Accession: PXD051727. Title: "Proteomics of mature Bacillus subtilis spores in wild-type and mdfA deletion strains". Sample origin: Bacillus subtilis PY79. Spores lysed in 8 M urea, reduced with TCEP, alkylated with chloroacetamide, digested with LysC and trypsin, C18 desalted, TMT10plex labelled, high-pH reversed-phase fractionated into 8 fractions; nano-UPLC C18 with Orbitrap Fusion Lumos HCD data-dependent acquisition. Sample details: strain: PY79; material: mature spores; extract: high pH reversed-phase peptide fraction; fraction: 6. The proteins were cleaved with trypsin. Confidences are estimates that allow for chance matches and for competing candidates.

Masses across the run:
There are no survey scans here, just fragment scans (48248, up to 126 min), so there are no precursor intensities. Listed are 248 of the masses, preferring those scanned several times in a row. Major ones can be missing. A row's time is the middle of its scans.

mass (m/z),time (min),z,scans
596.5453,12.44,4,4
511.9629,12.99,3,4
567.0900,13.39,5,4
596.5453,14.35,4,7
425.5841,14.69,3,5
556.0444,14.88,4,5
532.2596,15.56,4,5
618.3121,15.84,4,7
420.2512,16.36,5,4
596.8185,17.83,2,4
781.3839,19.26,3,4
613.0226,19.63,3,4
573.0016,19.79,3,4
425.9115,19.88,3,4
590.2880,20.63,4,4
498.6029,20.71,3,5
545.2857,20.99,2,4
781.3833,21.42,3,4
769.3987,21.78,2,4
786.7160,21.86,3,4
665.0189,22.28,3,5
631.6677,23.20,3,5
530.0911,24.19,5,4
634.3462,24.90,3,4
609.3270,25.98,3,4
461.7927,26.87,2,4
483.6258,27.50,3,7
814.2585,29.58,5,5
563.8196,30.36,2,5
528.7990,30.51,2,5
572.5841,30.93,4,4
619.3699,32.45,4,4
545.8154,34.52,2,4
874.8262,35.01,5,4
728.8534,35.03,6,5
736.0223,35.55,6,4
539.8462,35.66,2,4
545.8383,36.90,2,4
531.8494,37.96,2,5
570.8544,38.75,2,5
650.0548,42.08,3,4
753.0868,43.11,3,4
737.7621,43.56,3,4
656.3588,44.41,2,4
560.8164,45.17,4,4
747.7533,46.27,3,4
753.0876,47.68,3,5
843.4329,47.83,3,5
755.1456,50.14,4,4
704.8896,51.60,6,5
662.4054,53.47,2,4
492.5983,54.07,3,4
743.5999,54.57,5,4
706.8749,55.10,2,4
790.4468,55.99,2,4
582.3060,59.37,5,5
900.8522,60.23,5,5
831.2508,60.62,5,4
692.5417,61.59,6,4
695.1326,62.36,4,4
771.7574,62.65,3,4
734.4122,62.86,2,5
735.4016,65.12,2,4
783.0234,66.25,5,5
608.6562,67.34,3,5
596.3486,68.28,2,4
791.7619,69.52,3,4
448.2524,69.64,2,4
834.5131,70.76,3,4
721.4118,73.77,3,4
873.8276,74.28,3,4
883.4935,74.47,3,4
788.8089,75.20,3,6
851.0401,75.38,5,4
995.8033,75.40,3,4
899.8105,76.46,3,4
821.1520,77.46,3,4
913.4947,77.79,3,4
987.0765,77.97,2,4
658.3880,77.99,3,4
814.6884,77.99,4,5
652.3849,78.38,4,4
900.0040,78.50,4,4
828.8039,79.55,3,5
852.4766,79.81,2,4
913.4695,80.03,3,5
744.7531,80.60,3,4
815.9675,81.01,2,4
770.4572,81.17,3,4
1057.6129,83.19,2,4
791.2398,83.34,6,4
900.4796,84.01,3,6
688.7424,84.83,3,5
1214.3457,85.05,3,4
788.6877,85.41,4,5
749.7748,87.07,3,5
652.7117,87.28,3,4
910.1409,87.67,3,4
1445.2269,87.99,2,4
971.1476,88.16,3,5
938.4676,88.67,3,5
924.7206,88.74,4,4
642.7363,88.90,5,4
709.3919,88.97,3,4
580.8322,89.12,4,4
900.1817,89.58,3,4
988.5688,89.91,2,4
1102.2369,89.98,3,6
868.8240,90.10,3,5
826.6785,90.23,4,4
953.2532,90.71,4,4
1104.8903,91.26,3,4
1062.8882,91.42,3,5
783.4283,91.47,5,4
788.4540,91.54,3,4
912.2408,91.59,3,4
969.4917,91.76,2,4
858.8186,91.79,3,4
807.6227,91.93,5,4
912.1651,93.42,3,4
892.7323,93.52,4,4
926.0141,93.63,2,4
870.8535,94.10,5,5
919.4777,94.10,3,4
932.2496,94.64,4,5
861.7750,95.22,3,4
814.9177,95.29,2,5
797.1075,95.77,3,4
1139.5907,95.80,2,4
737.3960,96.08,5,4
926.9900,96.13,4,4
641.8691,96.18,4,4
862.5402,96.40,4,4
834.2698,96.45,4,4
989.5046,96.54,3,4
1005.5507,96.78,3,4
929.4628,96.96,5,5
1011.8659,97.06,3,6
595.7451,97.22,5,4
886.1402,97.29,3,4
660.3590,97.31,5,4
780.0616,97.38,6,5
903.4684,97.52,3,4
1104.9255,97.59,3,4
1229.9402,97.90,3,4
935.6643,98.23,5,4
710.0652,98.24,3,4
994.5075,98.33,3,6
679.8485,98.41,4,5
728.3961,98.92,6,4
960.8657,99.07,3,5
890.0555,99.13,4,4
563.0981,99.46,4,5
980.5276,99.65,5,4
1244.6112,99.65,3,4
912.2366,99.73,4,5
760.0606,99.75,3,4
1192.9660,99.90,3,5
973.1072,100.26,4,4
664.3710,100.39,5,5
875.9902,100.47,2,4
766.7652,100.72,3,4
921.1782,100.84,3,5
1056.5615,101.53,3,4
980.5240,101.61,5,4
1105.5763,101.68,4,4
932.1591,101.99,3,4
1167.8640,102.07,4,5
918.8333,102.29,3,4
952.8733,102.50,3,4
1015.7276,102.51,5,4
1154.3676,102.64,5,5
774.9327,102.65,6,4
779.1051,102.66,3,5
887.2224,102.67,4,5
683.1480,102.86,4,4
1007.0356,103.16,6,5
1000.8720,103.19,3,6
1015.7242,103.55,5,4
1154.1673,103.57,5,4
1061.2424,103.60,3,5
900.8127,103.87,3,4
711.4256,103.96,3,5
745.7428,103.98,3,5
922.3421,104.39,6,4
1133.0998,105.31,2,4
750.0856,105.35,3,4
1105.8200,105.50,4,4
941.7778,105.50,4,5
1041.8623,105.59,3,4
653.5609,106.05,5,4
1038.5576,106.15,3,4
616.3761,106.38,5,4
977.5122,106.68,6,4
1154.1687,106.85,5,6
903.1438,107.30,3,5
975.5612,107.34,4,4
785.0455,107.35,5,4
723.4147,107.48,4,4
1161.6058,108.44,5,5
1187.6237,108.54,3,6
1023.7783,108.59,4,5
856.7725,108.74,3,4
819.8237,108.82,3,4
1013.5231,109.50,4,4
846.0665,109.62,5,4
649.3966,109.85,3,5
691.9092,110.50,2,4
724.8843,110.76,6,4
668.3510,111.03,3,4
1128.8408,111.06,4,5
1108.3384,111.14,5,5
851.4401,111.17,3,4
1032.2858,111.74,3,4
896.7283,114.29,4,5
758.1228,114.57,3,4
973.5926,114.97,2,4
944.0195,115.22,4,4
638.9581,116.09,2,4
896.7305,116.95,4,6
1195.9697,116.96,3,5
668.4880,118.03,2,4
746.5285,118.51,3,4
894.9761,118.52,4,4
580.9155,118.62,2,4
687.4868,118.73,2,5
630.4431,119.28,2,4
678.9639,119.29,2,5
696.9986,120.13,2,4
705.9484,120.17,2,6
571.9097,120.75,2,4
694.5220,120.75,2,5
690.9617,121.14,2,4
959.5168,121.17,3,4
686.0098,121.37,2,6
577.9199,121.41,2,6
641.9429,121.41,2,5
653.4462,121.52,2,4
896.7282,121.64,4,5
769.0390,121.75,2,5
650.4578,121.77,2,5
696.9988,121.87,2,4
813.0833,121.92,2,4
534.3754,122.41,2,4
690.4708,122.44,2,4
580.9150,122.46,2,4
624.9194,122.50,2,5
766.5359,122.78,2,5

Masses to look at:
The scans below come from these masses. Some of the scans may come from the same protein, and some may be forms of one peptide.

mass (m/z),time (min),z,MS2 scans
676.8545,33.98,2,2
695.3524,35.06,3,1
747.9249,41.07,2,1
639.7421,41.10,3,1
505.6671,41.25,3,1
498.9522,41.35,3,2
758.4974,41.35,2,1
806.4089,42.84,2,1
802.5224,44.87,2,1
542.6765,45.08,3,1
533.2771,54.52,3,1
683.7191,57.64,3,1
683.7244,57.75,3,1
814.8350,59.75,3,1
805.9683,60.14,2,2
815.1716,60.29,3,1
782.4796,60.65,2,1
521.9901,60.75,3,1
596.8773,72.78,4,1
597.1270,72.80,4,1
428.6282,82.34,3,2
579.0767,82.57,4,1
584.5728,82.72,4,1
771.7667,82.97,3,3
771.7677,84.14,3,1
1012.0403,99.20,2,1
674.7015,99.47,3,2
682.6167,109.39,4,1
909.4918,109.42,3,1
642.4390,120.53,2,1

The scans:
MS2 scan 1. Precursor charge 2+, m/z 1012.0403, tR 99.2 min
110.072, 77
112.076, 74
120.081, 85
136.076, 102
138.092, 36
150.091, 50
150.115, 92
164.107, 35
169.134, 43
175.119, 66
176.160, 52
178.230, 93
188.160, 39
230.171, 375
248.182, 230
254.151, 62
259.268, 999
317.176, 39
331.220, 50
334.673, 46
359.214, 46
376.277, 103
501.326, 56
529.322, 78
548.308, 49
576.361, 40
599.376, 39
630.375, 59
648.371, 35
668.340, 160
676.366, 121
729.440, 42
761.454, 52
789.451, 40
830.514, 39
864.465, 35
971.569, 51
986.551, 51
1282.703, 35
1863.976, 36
Best hit: (tmt)-EGLTVLEYFISTHGAR picked at isotope +1 (fair, 70%)
Protein: DNA-directed RNA polymerase subunit beta' (rpoC, P37871), if the peptide is right
Peak assignments:
110.072	immonium H
120.081	immonium F
136.076	immonium Y
175.119	y1
230.171	tag ion
331.220	a1
359.214	b1
501.326	a3
529.322	b3
630.375	b4
729.440	b5
971.569	b7

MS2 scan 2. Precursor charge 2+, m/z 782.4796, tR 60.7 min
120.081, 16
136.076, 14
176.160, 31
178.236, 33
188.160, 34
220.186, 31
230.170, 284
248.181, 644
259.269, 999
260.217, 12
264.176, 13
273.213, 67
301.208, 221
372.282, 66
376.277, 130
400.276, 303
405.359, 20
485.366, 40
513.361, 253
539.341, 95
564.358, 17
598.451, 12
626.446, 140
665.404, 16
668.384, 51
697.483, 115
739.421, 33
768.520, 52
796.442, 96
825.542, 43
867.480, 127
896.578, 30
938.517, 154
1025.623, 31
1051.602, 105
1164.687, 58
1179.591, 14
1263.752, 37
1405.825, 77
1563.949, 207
Best hit: (tmt)-AVIIAAGAEYK(tmt) (firm, 99%)
Protein: Thioredoxin reductase (trxB, P80880)
Peak assignments:
136.076	immonium Y
230.170	tag ion
273.213	a1
301.208	b1
372.282	a2
376.277	y1
400.276	b2
485.366	a3
513.361	b3
539.341	y2
598.451	a4
626.446	b4
668.384	y3
697.483	b5
739.421	y4
768.520	b6
796.442	y5
825.542	b7
867.480	y6
896.578	b8
938.517	y7
1025.623	b9
1051.602	y8
1164.687	y9
1263.752	y10
1563.949	precursor

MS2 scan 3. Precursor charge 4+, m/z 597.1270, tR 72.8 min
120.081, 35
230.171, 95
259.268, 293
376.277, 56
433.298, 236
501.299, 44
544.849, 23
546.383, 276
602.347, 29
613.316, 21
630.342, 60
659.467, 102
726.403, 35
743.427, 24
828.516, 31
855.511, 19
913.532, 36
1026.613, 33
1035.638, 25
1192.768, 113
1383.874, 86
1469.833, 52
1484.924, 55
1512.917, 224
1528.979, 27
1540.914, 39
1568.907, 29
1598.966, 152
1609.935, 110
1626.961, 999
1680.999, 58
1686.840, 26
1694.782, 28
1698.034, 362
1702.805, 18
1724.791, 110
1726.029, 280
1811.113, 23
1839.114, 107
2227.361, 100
Best hit: (tmt)-RDELLGLK(tmt)ENVIIGK(tmt) picked at isotope +1 (firm, 99%)
Protein: DNA-directed RNA polymerase subunit beta' (rpoC, P37871)
Peak assignments:
230.171	tag ion
376.277	y1
433.298	y2
501.299	b2
546.383	y3
602.347	a3
613.316	b3-NH3
630.342	b3
659.467	y4
726.403	b4-NH3
743.427	b4
913.532	b6
1026.613	b7
1383.874	b8
1484.924	a9
1512.917	b9
1528.979	y10
1598.966	a10
1609.935	b10-NH3
1626.961	b10
1698.034	a11
1726.029	b11
1811.113	a12
1839.114	b12

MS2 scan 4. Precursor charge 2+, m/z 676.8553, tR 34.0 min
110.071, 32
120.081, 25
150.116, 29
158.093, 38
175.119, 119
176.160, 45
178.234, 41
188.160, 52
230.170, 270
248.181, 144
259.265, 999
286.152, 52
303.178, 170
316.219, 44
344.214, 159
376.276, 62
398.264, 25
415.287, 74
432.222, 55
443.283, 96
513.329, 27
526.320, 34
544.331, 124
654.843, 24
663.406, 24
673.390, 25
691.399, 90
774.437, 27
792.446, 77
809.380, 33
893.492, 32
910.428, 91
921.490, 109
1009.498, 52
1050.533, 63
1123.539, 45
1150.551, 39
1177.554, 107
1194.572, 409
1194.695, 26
Best hit: (tmt)-NVTFTEEQR (firm, 99%)
Protein: DNA-directed RNA polymerase subunit beta' (rpoC, P37871)
Peak assignments:
120.081	immonium F
158.093	y1-NH3
175.119	y1
230.170	tag ion
286.152	y2-NH3
303.178	y2
316.219	a1
344.214	b1
415.287	a2
432.222	y3
443.283	b2
526.320	b3-H2O
544.331	b3
663.406	a4
673.390	b4-H2O
691.399	b4
774.437	b5-H2O
792.446	b5
809.380	y6
893.492	a6
910.428	y7
921.490	b6
1009.498	y8
1050.533	b7

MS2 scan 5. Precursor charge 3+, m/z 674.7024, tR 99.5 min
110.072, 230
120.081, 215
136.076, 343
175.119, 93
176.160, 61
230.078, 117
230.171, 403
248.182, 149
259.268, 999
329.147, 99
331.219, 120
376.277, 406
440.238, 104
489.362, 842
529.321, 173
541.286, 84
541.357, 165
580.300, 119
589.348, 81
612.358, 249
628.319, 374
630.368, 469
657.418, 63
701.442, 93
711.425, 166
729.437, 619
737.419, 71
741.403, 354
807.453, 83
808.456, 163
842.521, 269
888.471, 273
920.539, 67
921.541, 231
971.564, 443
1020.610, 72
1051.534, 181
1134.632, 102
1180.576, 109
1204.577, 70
Best hit: (tmt)-EGLTVLEYFISTHGAR (firm, 99%)
Protein: DNA-directed RNA polymerase subunit beta' (rpoC, P37871)
Peak assignments:
110.072	immonium H
120.081	immonium F
136.076	immonium Y
175.119	y1
230.171	tag ion
331.219	a1
440.238	y4
529.321	b3
541.286	y5
612.358	b4-H2O
628.319	y6
630.368	b4
701.442	a5
711.425	b5-H2O
729.437	b5
741.403	y7
842.521	b6
888.471	y8
971.564	b7
1051.534	y9
1134.632	b8
1180.576	y10

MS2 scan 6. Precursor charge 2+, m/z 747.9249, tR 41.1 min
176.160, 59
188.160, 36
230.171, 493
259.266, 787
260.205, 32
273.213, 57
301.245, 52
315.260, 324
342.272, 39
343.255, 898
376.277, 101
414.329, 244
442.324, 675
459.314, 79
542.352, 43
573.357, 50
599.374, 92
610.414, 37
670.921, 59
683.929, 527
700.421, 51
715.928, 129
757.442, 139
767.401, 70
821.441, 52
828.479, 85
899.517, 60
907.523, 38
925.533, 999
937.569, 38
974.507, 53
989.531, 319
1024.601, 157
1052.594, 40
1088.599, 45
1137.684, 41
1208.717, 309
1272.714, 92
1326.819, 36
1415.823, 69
Best hit: (tmt)-LVPAGTGM(ox)M(ox)K(tmt) (good, 90%)
Protein: DNA-directed RNA polymerase subunit beta' (rpoC, P37871)
Peak assignments:
230.171	tag ion
315.260	a1
343.255	b1
376.277	y1
414.329	a2
442.324	b2
459.314	y2-CH4SO
610.414	b4
715.928	precursor-CH4SO(2+)
821.441	y6-CH4SO
989.531	y8-CH4SO
1088.599	y9-CH4SO

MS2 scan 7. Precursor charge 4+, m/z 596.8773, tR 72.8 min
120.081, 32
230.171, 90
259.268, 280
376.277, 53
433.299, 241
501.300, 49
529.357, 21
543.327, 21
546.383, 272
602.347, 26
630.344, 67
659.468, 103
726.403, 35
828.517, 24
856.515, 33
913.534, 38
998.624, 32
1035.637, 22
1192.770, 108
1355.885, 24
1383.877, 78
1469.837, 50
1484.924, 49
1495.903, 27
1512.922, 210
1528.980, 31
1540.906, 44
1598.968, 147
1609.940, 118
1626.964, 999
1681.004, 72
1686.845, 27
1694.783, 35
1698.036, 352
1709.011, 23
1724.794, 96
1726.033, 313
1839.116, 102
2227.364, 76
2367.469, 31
Best hit: (tmt)-RDELLGLK(tmt)ENVIIGK(tmt) (firm, 99%)
Protein: DNA-directed RNA polymerase subunit beta' (rpoC, P37871)
Peak assignments:
230.171	tag ion
376.277	y1
433.299	y2
501.300	b2
529.357	y3-NH3
546.383	y3
602.347	a3
630.344	b3
659.468	y4
726.403	b4-NH3
828.517	a5
856.515	b5
913.534	b6
1355.885	a8
1383.877	b8
1484.924	a9
1495.903	b9-NH3
1512.922	b9
1528.980	y10
1598.968	a10
1609.940	b10-NH3
1626.964	b10
1698.036	a11
1709.011	b11-NH3
1726.033	b11
1839.116	b12

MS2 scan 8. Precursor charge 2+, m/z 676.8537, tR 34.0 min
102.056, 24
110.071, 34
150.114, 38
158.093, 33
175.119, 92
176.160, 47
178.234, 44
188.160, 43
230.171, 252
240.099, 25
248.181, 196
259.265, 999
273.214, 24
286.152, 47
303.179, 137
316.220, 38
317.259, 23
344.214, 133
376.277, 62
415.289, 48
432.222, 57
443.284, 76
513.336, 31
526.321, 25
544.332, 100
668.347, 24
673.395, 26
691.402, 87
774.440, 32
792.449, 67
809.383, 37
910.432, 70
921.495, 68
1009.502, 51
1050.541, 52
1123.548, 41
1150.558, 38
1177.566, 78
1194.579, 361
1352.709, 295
The same precursor as scan 4 and at about the same time. Shared peaks include that scan's b6, b7, y1, y2, y3, y6, y7 and y8.
Best hit: (tmt)-NVTFTEEQR (firm, 99%)
Protein: DNA-directed RNA polymerase subunit beta' (rpoC, P37871)
Peak assignments:
102.056	immonium E
158.093	y1-NH3
175.119	y1
230.171	tag ion
286.152	y2-NH3
303.179	y2
316.220	a1
344.214	b1
415.289	a2
432.222	y3
443.284	b2
526.321	b3-H2O
544.332	b3
668.347	precursor-NH3(2+)
673.395	b4-H2O
691.402	b4
774.440	b5-H2O
792.449	b5
809.383	y6
910.432	y7
921.495	b6
1009.502	y8
1050.541	b7
1352.709	precursor

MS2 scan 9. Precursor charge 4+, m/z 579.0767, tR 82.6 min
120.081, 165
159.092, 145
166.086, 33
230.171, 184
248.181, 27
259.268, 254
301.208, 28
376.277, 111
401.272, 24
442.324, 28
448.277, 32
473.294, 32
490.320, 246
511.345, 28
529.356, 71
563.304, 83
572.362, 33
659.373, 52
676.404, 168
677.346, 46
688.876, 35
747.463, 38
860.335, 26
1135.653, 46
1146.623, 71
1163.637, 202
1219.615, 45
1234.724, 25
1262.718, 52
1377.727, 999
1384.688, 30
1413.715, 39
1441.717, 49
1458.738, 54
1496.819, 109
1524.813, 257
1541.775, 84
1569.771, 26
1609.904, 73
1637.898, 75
Best hit: (tmt)-AFDNEK(tmt)VDFLWNK(tmt) (firm, 99%)
Protein: Thioredoxin reductase (trxB, P80880)
Peak assignments:
120.081	immonium F
159.092	immonium W
230.171	tag ion
301.208	b1
376.277	y1
448.277	b2
473.294	y2-NH3
490.320	y2
563.304	b3
572.362	int K(tmt)VD
659.373	y3-NH3
676.404	y3
677.346	b4
1146.623	b6-NH3
1234.724	a7
1262.718	b7
1496.819	a9
1524.813	b9
1609.904	a10
1637.898	b10

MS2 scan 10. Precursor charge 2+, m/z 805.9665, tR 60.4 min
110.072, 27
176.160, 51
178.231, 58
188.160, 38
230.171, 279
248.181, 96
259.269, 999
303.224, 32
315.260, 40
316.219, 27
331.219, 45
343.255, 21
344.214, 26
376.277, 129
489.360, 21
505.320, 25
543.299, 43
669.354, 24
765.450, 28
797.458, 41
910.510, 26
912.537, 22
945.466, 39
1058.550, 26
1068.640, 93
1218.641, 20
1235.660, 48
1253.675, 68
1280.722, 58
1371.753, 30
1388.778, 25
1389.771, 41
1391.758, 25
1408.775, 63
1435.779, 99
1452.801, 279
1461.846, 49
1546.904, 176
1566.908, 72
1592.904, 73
Best hit: (tmt)-TPDRFFLEK(tmt) (firm, 99%)
Protein: DNA-directed RNA polymerase subunit beta' (rpoC, P37871)
Peak assignments:
230.171	tag ion
303.224	a1
331.219	b1
376.277	y1
505.320	y2
543.299	b3
797.458	precursor-NH3(2+)
912.537	y5
1068.640	y6
1218.641	b8-NH3
1235.660	b8
1280.722	y8

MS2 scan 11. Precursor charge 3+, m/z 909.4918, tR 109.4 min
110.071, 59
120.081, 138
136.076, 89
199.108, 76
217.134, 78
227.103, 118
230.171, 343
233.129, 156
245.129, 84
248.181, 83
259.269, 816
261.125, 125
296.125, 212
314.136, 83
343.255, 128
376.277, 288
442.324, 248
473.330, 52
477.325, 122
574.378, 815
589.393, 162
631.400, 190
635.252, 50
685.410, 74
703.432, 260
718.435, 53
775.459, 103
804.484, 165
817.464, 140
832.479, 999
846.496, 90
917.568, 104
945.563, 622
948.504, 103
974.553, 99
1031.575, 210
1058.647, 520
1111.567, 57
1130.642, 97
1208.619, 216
Best hit: (tmt)-LVFNEILPESFPYMNEPTK(tmt) (firm, 99%)
Protein: DNA-directed RNA polymerase subunit beta' (rpoC, P37871)
Peak assignments:
120.081	immonium F
136.076	immonium Y
199.108	int PT
217.134	int FP-CO
227.103	int PE
230.171	tag ion
233.129	int PY-CO
245.129	int FP
261.125	int PY
296.125	int PES-H2O
314.136	int PES
343.255	b1
376.277	y1
442.324	b2
477.325	y2
574.378	y3
589.393	b3
635.252	int PYMNE
685.410	y4-H2O
703.432	b4
804.484	a5
817.464	y5
832.479	b5
917.568	a6
945.563	b6
948.504	y6
1058.647	b7
1111.567	y7
1208.619	y8

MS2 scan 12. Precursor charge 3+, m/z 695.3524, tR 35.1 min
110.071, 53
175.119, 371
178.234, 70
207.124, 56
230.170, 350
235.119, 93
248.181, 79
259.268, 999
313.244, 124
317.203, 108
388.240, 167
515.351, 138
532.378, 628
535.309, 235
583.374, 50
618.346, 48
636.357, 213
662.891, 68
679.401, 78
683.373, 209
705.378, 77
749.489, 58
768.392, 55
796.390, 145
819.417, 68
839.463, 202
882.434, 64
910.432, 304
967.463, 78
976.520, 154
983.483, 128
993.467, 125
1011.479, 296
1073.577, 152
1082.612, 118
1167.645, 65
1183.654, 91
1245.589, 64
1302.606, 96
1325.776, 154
Best hit: (tmt)-SAFTC(cam)NTPHGVC(triox)K(tmt)R (good, 90%)
Protein: DNA-directed RNA polymerase subunit beta' (rpoC, P37871)
Peak assignments:
110.071	immonium H
175.119	y1
207.124	int PH-CO
230.170	tag ion
235.119	int PH
317.203	b1
388.240	b2
515.351	y2-NH3
532.378	y2
535.309	b3
618.346	b4-H2O
636.357	b4
683.373	y3
768.392	a5
796.390	b5
839.463	y5
882.434	a6
910.432	b6
976.520	y6
983.483	a7
993.467	b7-H2O
1011.479	b7
1073.577	y7
1245.589	b9
1302.606	b10

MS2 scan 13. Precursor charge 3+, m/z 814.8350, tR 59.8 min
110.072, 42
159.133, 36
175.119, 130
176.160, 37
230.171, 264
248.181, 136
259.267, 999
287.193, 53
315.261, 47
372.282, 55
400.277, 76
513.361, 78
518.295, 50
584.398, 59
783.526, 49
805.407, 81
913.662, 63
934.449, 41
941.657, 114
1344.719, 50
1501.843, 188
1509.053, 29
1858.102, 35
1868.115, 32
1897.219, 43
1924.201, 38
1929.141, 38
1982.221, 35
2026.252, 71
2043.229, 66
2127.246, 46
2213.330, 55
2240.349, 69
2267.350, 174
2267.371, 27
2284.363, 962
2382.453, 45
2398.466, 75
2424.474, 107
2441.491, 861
Best hit: (tmt)-GILAK(tmt)PLK(tmt)EGTETIER (firm, 99%)
Protein: DNA-directed RNA polymerase subunit beta' (rpoC, P37871)
Peak assignments:
175.119	y1
230.171	tag ion
287.193	b1
372.282	a2
400.277	b2
513.361	b3
518.295	y4
584.398	b4
805.407	y7
913.662	a5
934.449	y8
941.657	b5
1501.843	y11
1509.053	b8
2026.252	b13
2043.229	y14

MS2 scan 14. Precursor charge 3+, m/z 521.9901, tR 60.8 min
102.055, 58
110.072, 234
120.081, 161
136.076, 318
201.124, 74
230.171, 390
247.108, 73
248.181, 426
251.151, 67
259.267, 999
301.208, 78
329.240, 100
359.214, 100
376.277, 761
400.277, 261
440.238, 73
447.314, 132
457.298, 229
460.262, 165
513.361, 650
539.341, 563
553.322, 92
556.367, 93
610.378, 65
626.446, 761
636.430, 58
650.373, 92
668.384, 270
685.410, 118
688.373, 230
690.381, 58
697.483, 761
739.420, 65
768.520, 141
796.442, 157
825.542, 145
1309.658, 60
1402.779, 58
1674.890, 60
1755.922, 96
The same neutral mass as scan 2, in a different charge state and at about the same time. Shared peaks include scan 2's b5, b6, b7, y1, y2, y3, y4 and y5.
Best hit: (tmt)-AVIIAAGAEYK(tmt) (firm, 99%)
Protein: Thioredoxin reductase (trxB, P80880)
Peak assignments:
102.055	immonium E
136.076	immonium Y
230.171	tag ion
301.208	b1
376.277	y1
400.277	b2
513.361	b3
539.341	y2
626.446	b4
650.373	y3-H2O
668.384	y3
697.483	b5
739.420	y4
768.520	b6
796.442	y5
825.542	b7

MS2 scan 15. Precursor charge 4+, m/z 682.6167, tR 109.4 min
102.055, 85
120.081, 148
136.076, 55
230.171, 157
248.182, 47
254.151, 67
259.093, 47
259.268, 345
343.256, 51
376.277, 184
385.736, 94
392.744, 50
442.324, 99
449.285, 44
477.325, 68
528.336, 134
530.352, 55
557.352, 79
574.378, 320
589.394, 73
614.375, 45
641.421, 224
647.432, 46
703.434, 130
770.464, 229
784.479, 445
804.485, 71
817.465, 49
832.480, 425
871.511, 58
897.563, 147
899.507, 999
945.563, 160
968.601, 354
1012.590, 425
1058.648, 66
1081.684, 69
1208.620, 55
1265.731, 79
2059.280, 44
Best hit: (tmt)-LVFNEILPESFPYMNEPTK(tmt) picked at isotope +1 (firm, 99%)
Protein: DNA-directed RNA polymerase subunit beta' (rpoC, P37871)
Peak assignments:
102.055	immonium E
120.081	immonium F
136.076	immonium Y
230.171	tag ion
343.256	b1
376.277	y1
442.324	b2
477.325	y2
557.352	y3-NH3
574.378	y3
589.394	b3
703.434	b4
804.485	a5
817.465	y5
832.480	b5
945.563	b6
1058.648	b7
1208.620	y8

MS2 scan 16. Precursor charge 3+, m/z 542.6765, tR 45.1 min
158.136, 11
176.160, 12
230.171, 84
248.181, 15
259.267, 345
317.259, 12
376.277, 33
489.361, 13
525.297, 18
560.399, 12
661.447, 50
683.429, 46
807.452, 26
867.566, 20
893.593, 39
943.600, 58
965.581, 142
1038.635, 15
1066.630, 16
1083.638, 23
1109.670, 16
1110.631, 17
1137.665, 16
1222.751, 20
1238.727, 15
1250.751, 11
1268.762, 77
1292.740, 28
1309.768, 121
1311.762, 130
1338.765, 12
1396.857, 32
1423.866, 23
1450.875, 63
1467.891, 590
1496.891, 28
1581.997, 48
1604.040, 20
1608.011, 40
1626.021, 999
Best hit: (tmt)-K(tmt)GLADTALK(tmt) and a sodium ion in place of a proton (+21.982 Da), position not fixed by the fragments (tentative, 40%)
Protein: DNA-directed RNA polymerase subunit beta' (rpoC, P37871), if the peptide is right
Peak assignments:
230.171	tag ion
376.277	y1
489.361	y2
560.399	y3
661.447	y4
965.581	b5
1038.635	a6
1066.630	b6
1109.670	a7
1137.665	b7
1222.751	a8
1250.751	b8
1626.021	precursor

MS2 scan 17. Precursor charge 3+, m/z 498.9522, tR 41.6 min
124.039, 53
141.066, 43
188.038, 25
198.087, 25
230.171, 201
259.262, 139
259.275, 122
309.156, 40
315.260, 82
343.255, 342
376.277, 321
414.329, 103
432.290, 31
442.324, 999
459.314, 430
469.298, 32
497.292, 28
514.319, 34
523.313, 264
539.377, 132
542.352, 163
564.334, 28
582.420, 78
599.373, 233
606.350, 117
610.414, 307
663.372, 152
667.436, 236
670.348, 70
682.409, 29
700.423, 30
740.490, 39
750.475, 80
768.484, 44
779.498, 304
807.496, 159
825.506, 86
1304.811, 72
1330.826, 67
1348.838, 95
The same neutral mass as scan 6, in a different charge state. The peaks in common include that scan's b1, b2, b4 and y1.
Best hit: (tmt)-LVPAGTGM(ox)M(ox)K(tmt) (firm, 99%)
Protein: DNA-directed RNA polymerase subunit beta' (rpoC, P37871)
Peak assignments:
230.171	tag ion
315.260	a1
343.255	b1
376.277	y1
414.329	a2
442.324	b2
459.314	y2-CH4SO
523.313	y2
539.377	b3
582.420	a4
606.350	y3-CH4SO
610.414	b4
663.372	y4-CH4SO
667.436	b5
670.348	y3
740.490	a6
750.475	b6-H2O
768.484	b6
807.496	b7-H2O
825.506	b7

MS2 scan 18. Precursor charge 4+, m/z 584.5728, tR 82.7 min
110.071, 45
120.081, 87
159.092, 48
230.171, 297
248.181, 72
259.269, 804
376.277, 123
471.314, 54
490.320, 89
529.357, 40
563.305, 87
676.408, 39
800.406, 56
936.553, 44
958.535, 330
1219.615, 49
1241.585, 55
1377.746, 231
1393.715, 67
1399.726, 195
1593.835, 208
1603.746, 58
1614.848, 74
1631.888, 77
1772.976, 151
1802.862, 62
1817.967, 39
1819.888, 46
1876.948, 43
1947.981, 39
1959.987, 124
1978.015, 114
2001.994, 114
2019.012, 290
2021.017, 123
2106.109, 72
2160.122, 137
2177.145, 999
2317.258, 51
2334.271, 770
Best hit: (tmt)-AFDNEK(tmt)VDFLWNK(tmt), carrying a sodium ion in place of a proton (+21.982 Da) at an undetermined site (tentative, 40%)
Protein: Thioredoxin reductase (trxB, P80880), if the peptide is right
Peak assignments:
120.081	immonium F
159.092	immonium W
230.171	tag ion
376.277	y1
490.320	y2
563.305	b3
936.553	y5
1399.726	b8
1772.976	y10
1959.987	b12

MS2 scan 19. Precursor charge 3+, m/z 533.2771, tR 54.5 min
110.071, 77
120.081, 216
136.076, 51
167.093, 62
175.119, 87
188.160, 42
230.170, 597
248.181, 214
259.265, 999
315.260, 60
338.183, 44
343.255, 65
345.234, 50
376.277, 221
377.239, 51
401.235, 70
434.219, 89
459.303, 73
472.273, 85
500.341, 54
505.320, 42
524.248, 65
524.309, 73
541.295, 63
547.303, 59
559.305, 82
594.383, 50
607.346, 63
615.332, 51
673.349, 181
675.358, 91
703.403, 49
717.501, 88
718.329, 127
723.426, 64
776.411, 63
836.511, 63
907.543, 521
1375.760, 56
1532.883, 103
Best hit: (tmt)-GNASNFTQLAGMR picked at isotope +2 (firm, 99%)
Protein: DNA-directed RNA polymerase subunit beta' (rpoC, P37871)
Peak assignments:
120.081	immonium F
175.119	y1
230.170	tag ion
338.183	y6(2+)
401.235	b2
434.219	y4
472.273	b3
541.295	b4-H2O
547.303	y5
559.305	b4
673.349	b5
675.358	y6
776.411	y7

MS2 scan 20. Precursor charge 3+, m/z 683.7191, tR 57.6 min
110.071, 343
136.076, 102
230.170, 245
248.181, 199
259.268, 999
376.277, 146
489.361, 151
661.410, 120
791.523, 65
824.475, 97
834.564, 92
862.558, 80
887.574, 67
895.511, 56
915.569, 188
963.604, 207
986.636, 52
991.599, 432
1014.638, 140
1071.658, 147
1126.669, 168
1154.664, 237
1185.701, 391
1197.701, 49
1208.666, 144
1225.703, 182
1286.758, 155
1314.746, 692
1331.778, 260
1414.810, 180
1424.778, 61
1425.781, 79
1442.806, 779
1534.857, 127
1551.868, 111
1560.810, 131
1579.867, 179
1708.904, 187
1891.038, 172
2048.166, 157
Best hit: (tmt)-K(tmt)FGAEYAYGDIK(tmt) (good, 90%)
Protein: Thioredoxin reductase (trxB, P80880)
Peak assignments:
136.076	immonium Y
230.170	tag ion
376.277	y1
489.361	y2
661.410	y4
791.523	b3
824.475	y5
834.564	a4
862.558	b4
895.511	y6
963.604	a5
991.599	b5
1126.669	a6
1154.664	b6
1197.701	a7
1208.666	b7-NH3
1225.703	b7
1560.810	b10

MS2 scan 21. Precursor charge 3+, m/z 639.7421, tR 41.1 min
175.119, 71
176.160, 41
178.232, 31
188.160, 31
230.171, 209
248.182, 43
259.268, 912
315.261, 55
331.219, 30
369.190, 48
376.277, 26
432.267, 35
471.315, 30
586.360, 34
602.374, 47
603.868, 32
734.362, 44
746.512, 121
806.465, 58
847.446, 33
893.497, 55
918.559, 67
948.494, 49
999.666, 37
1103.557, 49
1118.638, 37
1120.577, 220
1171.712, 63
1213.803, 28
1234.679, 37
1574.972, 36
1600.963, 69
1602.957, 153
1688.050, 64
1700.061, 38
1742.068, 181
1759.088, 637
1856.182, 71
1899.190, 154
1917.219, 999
Best hit: (tmt)-LK(tmt)VAEGDK(tmt)ITR (good, 90%)
Protein: DNA-directed RNA polymerase subunit beta' (rpoC, P37871)
Peak assignments:
175.119	y1
230.171	tag ion
315.261	a1
586.360	b7(2+)
746.512	y4
918.559	y6
999.666	b5
1118.638	y8
1171.712	b7
1574.972	y10
1917.219	precursor
Likely co-fragmented peptide: (tmt)-TTIGFGSPNR [z=2] - b2 432.267, b4 602.374, y7 734.362, b6 806.465, y8 847.446, b7 893.497, y9 948.494

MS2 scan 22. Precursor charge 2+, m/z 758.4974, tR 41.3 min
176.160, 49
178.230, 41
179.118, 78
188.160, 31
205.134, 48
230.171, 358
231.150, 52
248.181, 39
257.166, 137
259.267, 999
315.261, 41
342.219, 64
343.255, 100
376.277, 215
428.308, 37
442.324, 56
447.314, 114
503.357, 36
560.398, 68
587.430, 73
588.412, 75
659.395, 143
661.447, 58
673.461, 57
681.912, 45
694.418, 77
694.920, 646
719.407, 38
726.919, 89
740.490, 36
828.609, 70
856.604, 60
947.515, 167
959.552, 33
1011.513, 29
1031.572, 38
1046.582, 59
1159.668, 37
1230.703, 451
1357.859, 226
Best hit: (tmt)-K(tmt)IGVPGEK(tmt) picked at isotope +1 (tentative, 50%)
Protein: Thioredoxin reductase (trxB, P80880), if the peptide is right
Peak assignments:
230.171	tag ion
376.277	y1
587.430	b1
659.395	y4
828.609	a4
856.604	b4

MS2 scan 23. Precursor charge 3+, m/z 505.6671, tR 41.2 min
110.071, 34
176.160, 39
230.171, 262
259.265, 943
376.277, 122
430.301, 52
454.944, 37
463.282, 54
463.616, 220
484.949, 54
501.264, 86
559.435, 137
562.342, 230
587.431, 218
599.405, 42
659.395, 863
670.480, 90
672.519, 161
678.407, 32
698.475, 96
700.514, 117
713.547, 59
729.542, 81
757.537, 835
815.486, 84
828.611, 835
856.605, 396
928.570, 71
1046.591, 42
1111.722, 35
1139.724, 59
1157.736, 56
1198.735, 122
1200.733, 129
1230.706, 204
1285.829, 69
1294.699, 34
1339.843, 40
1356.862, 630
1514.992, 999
Best hit: (tmt)-K(tmt)IGVPGEK(tmt) (firm, 99%)
Protein: Thioredoxin reductase (trxB, P80880)
Peak assignments:
230.171	tag ion
376.277	y1
559.435	a1
562.342	y3
587.431	b1
659.395	y4
672.519	a2
700.514	b2
729.542	a3
757.537	b3
815.486	y6
828.611	a4
856.605	b4
928.570	y7
1111.722	a7
1139.724	b7
1514.992	precursor

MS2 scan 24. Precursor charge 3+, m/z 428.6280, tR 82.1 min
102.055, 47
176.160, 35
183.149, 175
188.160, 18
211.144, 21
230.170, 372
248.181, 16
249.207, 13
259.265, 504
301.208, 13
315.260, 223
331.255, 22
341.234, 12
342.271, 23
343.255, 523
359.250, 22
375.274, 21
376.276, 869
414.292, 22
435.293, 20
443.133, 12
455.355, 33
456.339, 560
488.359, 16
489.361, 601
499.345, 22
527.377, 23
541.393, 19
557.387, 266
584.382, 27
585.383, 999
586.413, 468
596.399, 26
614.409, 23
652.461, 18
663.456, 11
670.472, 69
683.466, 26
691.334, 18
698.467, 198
Best hit: (tmt)-IIELPIK(tmt) (firm, 99%)
Protein: DNA-directed RNA polymerase subunit beta' (rpoC, P37871)
Peak assignments:
102.055	immonium E
183.149	int LP-CO
211.144	int LP
230.170	tag ion
315.260	a1
343.255	b1
359.250	y1-NH3
376.276	y1
456.339	b2
489.361	y2
557.387	a3
585.383	b3
586.413	y3
670.472	a4
698.467	b4

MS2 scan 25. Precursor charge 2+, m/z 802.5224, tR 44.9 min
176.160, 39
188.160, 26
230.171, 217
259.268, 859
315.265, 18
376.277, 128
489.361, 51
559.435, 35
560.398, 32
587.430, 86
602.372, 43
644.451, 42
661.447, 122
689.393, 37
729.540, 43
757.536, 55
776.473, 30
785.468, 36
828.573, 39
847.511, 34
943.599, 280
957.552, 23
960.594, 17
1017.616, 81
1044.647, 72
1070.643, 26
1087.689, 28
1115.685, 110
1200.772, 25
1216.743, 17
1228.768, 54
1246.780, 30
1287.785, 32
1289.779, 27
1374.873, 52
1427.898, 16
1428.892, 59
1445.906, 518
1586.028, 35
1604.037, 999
Best hit: (tmt)-K(tmt)GLADTALK(tmt) (firm, 99%)
Protein: DNA-directed RNA polymerase subunit beta' (rpoC, P37871)
Peak assignments:
230.171	tag ion
376.277	y1
489.361	y2
559.435	a1
560.398	y3
587.430	b1
644.451	b2
661.447	y4
729.540	a3
757.536	b3
776.473	y5
828.573	b4
847.511	y6
943.599	b5
960.594	y7
1017.616	y8
1044.647	b6
1087.689	a7
1115.685	b7
1200.772	a8
1228.768	b8
1604.037	precursor

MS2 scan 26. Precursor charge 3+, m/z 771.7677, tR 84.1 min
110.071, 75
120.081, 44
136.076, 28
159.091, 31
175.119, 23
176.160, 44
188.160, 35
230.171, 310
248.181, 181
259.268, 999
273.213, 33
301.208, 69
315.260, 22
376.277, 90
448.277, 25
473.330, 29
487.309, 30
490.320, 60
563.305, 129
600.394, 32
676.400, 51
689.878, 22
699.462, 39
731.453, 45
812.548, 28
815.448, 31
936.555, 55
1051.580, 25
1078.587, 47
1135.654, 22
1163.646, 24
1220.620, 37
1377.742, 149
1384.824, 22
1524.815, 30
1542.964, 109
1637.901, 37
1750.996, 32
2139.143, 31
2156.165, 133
Same neutral mass as scan 9, at another charge, but 2 min later. Recurring here: scan 9's b1, b2, b3, b9, b10, y1, y2 and y3.
Best hit: (tmt)-AFDNEK(tmt)VDFLWNK(tmt) (firm, 99%)
Protein: Thioredoxin reductase (trxB, P80880)
Peak assignments:
120.081	immonium F
159.091	immonium W
230.171	tag ion
273.213	a1
301.208	b1
376.277	y1
448.277	b2
490.320	y2
563.305	b3
676.400	y3
936.555	y5
1051.580	y6
1135.654	a6
1163.646	b6
1377.742	b8
1524.815	b9
1637.901	b10
1750.996	y10

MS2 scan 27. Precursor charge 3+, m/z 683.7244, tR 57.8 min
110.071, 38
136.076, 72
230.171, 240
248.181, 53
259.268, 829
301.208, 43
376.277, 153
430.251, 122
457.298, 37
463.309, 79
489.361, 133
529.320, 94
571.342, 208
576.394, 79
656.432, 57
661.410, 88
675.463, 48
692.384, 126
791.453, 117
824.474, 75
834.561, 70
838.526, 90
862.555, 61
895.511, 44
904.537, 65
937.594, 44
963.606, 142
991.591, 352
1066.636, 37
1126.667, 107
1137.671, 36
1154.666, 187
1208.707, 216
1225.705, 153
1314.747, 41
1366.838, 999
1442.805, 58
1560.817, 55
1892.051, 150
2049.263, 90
The same precursor as scan 20 and at about the same time. Recurring here: that scan's b6, b7, b10, y1, y2, y4, y5 and y6.
Best hit: (tmt)-K(tmt)FGAEYAYGDIK(tmt) (firm, 99%)
Protein: Thioredoxin reductase (trxB, P80880)
Peak assignments:
136.076	immonium Y
230.171	tag ion
376.277	y1
489.361	y2
661.410	y4
824.474	y5
834.561	a4
862.555	b4
895.511	y6
1126.667	a6
1154.666	b6
1225.705	b7
1560.817	b10
Likely co-fragmented peptide: (tmt)-AEVYVLSK(tmt) [z=2] - b2 430.251, y2 463.309, b3 529.320, y3 576.394, y4 675.463, b4 692.384, b5 791.453, y5 838.526, b6 904.537, y6 937.594, y7 1066.636

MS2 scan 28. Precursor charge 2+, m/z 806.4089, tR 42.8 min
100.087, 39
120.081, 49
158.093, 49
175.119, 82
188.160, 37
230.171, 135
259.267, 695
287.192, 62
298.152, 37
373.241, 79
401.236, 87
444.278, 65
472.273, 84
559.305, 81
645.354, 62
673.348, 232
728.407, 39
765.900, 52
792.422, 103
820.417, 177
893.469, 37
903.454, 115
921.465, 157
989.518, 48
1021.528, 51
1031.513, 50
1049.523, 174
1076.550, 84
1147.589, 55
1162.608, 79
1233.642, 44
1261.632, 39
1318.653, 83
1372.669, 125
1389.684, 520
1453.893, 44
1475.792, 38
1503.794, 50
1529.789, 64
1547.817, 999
Best hit: (tmt)-GNASNFTQLAGM(ox)R (firm, 99%)
Protein: DNA-directed RNA polymerase subunit beta' (rpoC, P37871)
Peak assignments:
120.081	immonium F
158.093	y1-NH3
175.119	y1
230.171	tag ion
287.192	b1
373.241	a2
401.236	b2
444.278	a3
472.273	b3
559.305	b4
645.354	a5
673.348	b5
728.407	y7-CH4SO
792.422	a6
820.417	b6
893.469	a7
903.454	b7-H2O
921.465	b7
989.518	y9-CH4SO
1021.528	a8
1031.513	b8-H2O
1049.523	b8
1076.550	y10-CH4SO
1147.589	y11-CH4SO
1162.608	b9
1233.642	b10
1261.632	y12-CH4SO

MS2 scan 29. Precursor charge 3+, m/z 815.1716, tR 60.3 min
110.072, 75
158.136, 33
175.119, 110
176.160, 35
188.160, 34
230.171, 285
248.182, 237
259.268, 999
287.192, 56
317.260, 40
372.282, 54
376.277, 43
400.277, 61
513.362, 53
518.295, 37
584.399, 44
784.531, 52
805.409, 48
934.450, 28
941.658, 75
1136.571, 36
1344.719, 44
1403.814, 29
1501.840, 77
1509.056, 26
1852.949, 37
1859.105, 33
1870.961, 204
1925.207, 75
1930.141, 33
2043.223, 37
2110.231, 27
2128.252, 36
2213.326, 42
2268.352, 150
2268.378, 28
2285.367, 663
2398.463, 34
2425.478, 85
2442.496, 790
Best hit: (tmt)-GILAK(tmt)PLK(tmt)EGTETIER picked at isotope +1 (firm, 99%)
Protein: DNA-directed RNA polymerase subunit beta' (rpoC, P37871)
Peak assignments:
175.119	y1
230.171	tag ion
287.192	b1
372.282	a2
400.277	b2
513.362	b3
518.295	y4
584.399	b4
805.409	y7
934.450	y8
941.658	b5
1501.840	y11
1509.056	b8
1859.105	y12
1925.207	b12
1930.141	y13
2043.223	y14
2268.378	b15
2442.496	precursor

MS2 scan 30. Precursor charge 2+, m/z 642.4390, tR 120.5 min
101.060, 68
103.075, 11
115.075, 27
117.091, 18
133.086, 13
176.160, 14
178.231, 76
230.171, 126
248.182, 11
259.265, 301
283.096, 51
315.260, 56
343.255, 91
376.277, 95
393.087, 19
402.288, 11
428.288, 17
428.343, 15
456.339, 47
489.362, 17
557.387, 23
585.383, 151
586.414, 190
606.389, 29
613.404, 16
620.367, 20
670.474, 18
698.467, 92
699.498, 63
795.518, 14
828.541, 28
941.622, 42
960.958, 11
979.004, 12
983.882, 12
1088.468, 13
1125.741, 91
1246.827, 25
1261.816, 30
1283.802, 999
The same neutral mass as scan 24, at another charge, but 38 min later. Recurring here: that scan's b1, b2, b3, b4, y1, y2 and y3.
Best hit: (tmt)-IIELPIK(tmt) (firm, 99%)
Protein: DNA-directed RNA polymerase subunit beta' (rpoC, P37871)
Peak assignments:
230.171	tag ion
315.260	a1
343.255	b1
376.277	y1
428.343	a2
456.339	b2
489.362	y2
557.387	a3
585.383	b3
586.414	y3
670.474	a4
698.467	b4
699.498	y4
795.518	b5
828.541	y5
941.622	y6

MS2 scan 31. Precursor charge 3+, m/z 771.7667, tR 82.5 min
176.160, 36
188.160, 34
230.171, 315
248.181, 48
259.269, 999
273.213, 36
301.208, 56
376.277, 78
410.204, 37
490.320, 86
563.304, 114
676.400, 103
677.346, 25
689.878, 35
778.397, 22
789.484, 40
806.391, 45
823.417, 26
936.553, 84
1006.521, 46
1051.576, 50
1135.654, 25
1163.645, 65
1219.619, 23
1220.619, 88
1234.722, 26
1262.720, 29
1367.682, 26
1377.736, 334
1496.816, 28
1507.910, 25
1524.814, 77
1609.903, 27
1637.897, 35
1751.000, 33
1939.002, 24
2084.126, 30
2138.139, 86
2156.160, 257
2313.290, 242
Same neutral mass as scan 9, in a different charge state and at about the same time. The peaks in common include that scan's b3, b4, b7, b9, b10, y1, y2 and y3.
Best hit: (tmt)-AFDNEK(tmt)VDFLWNK(tmt) (firm, 99%)
Protein: Thioredoxin reductase (trxB, P80880)
Peak assignments:
230.171	tag ion
273.213	a1
301.208	b1
376.277	y1
490.320	y2
563.304	b3
676.400	y3
677.346	b4
778.397	a5
789.484	y4
806.391	b5
936.553	y5
1051.576	y6
1135.654	a6
1163.645	b6
1234.722	a7
1262.720	b7
1377.736	b8
1496.816	a9
1507.910	y8
1524.814	b9
1609.903	a10
1637.897	b10
1751.000	y10
2313.290	precursor

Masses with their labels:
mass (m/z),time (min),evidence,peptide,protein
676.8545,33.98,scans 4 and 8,(tmt)-NVTFTEEQR,rpoC
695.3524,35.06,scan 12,(tmt)-SAFTC(cam)NTPHGVC(triox)K(tmt)R,rpoC
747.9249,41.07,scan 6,(tmt)-LVPAGTGM(ox)M(ox)K(tmt),rpoC
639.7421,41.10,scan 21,(tmt)-LK(tmt)VAEGDK(tmt)ITR,rpoC
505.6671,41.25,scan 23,(tmt)-K(tmt)IGVPGEK(tmt),trxB
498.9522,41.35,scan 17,(tmt)-LVPAGTGM(ox)M(ox)K(tmt),rpoC
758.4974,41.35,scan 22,(tmt)-K(tmt)IGVPGEK(tmt) picked at isotope +1 (only a guess),"trxB, if the peptide is right"
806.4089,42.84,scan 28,(tmt)-GNASNFTQLAGM(ox)R,rpoC
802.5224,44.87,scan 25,(tmt)-K(tmt)GLADTALK(tmt),rpoC
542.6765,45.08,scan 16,"(tmt)-K(tmt)GLADTALK(tmt) and a sodium ion in place of a proton (+21.982 Da), position not fixed by the fragments (only a guess)","rpoC, if the peptide is right"
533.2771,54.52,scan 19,(tmt)-GNASNFTQLAGMR picked at isotope +2,rpoC
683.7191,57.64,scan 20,(tmt)-K(tmt)FGAEYAYGDIK(tmt),trxB
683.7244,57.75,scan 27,(tmt)-K(tmt)FGAEYAYGDIK(tmt),trxB
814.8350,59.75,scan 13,(tmt)-GILAK(tmt)PLK(tmt)EGTETIER,rpoC
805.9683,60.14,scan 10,(tmt)-TPDRFFLEK(tmt),rpoC
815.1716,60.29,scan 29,(tmt)-GILAK(tmt)PLK(tmt)EGTETIER picked at isotope +1,rpoC
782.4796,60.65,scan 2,(tmt)-AVIIAAGAEYK(tmt),trxB
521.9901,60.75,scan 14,(tmt)-AVIIAAGAEYK(tmt),trxB
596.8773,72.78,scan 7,(tmt)-RDELLGLK(tmt)ENVIIGK(tmt),rpoC
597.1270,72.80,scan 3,(tmt)-RDELLGLK(tmt)ENVIIGK(tmt) picked at isotope +1,rpoC
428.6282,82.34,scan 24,(tmt)-IIELPIK(tmt),rpoC
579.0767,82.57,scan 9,(tmt)-AFDNEK(tmt)VDFLWNK(tmt),trxB
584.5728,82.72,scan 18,(tmt)-AFDNEK(tmt)VDFLWNK(tmt) with a sodium ion in place of a proton (+21.982 Da); the site is not settled (only a guess),"trxB, if the peptide is right"
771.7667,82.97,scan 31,(tmt)-AFDNEK(tmt)VDFLWNK(tmt),trxB
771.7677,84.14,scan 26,(tmt)-AFDNEK(tmt)VDFLWNK(tmt),trxB
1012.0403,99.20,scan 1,(tmt)-EGLTVLEYFISTHGAR picked at isotope +1 (uncertain),"rpoC, if the peptide is right"
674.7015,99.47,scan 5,(tmt)-EGLTVLEYFISTHGAR,rpoC
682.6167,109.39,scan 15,(tmt)-LVFNEILPESFPYMNEPTK(tmt) picked at isotope +1,rpoC
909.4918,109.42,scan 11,(tmt)-LVFNEILPESFPYMNEPTK(tmt),rpoC
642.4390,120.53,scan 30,(tmt)-IIELPIK(tmt),rpoC

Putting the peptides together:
- Scans 2, 9, 14, 20, 23, 26, 27 and 31: 4 peptides of Thioredoxin reductase (trxB, P80880). These scans cover residues 74-85, 107-125 and 190-202 of its 316 residues. Scans 18 and 22 may belong here too.
- Scans 3, 4, 5, 6, 7, 8, 10, 11, 12, 13, 15, 17, 19, 21, 24, 25, 28, 29 and 30: 12 peptides of DNA-directed RNA polymerase subunit beta' (rpoC, P37871). These scans cover residues 546-554, 565-583, 590-598, 736-748, 758-764, 769-793, 823-838, 888-901, 1010-1020 and 1155-1179 of its 1199 residues. Scans 1 and 16 may belong here too.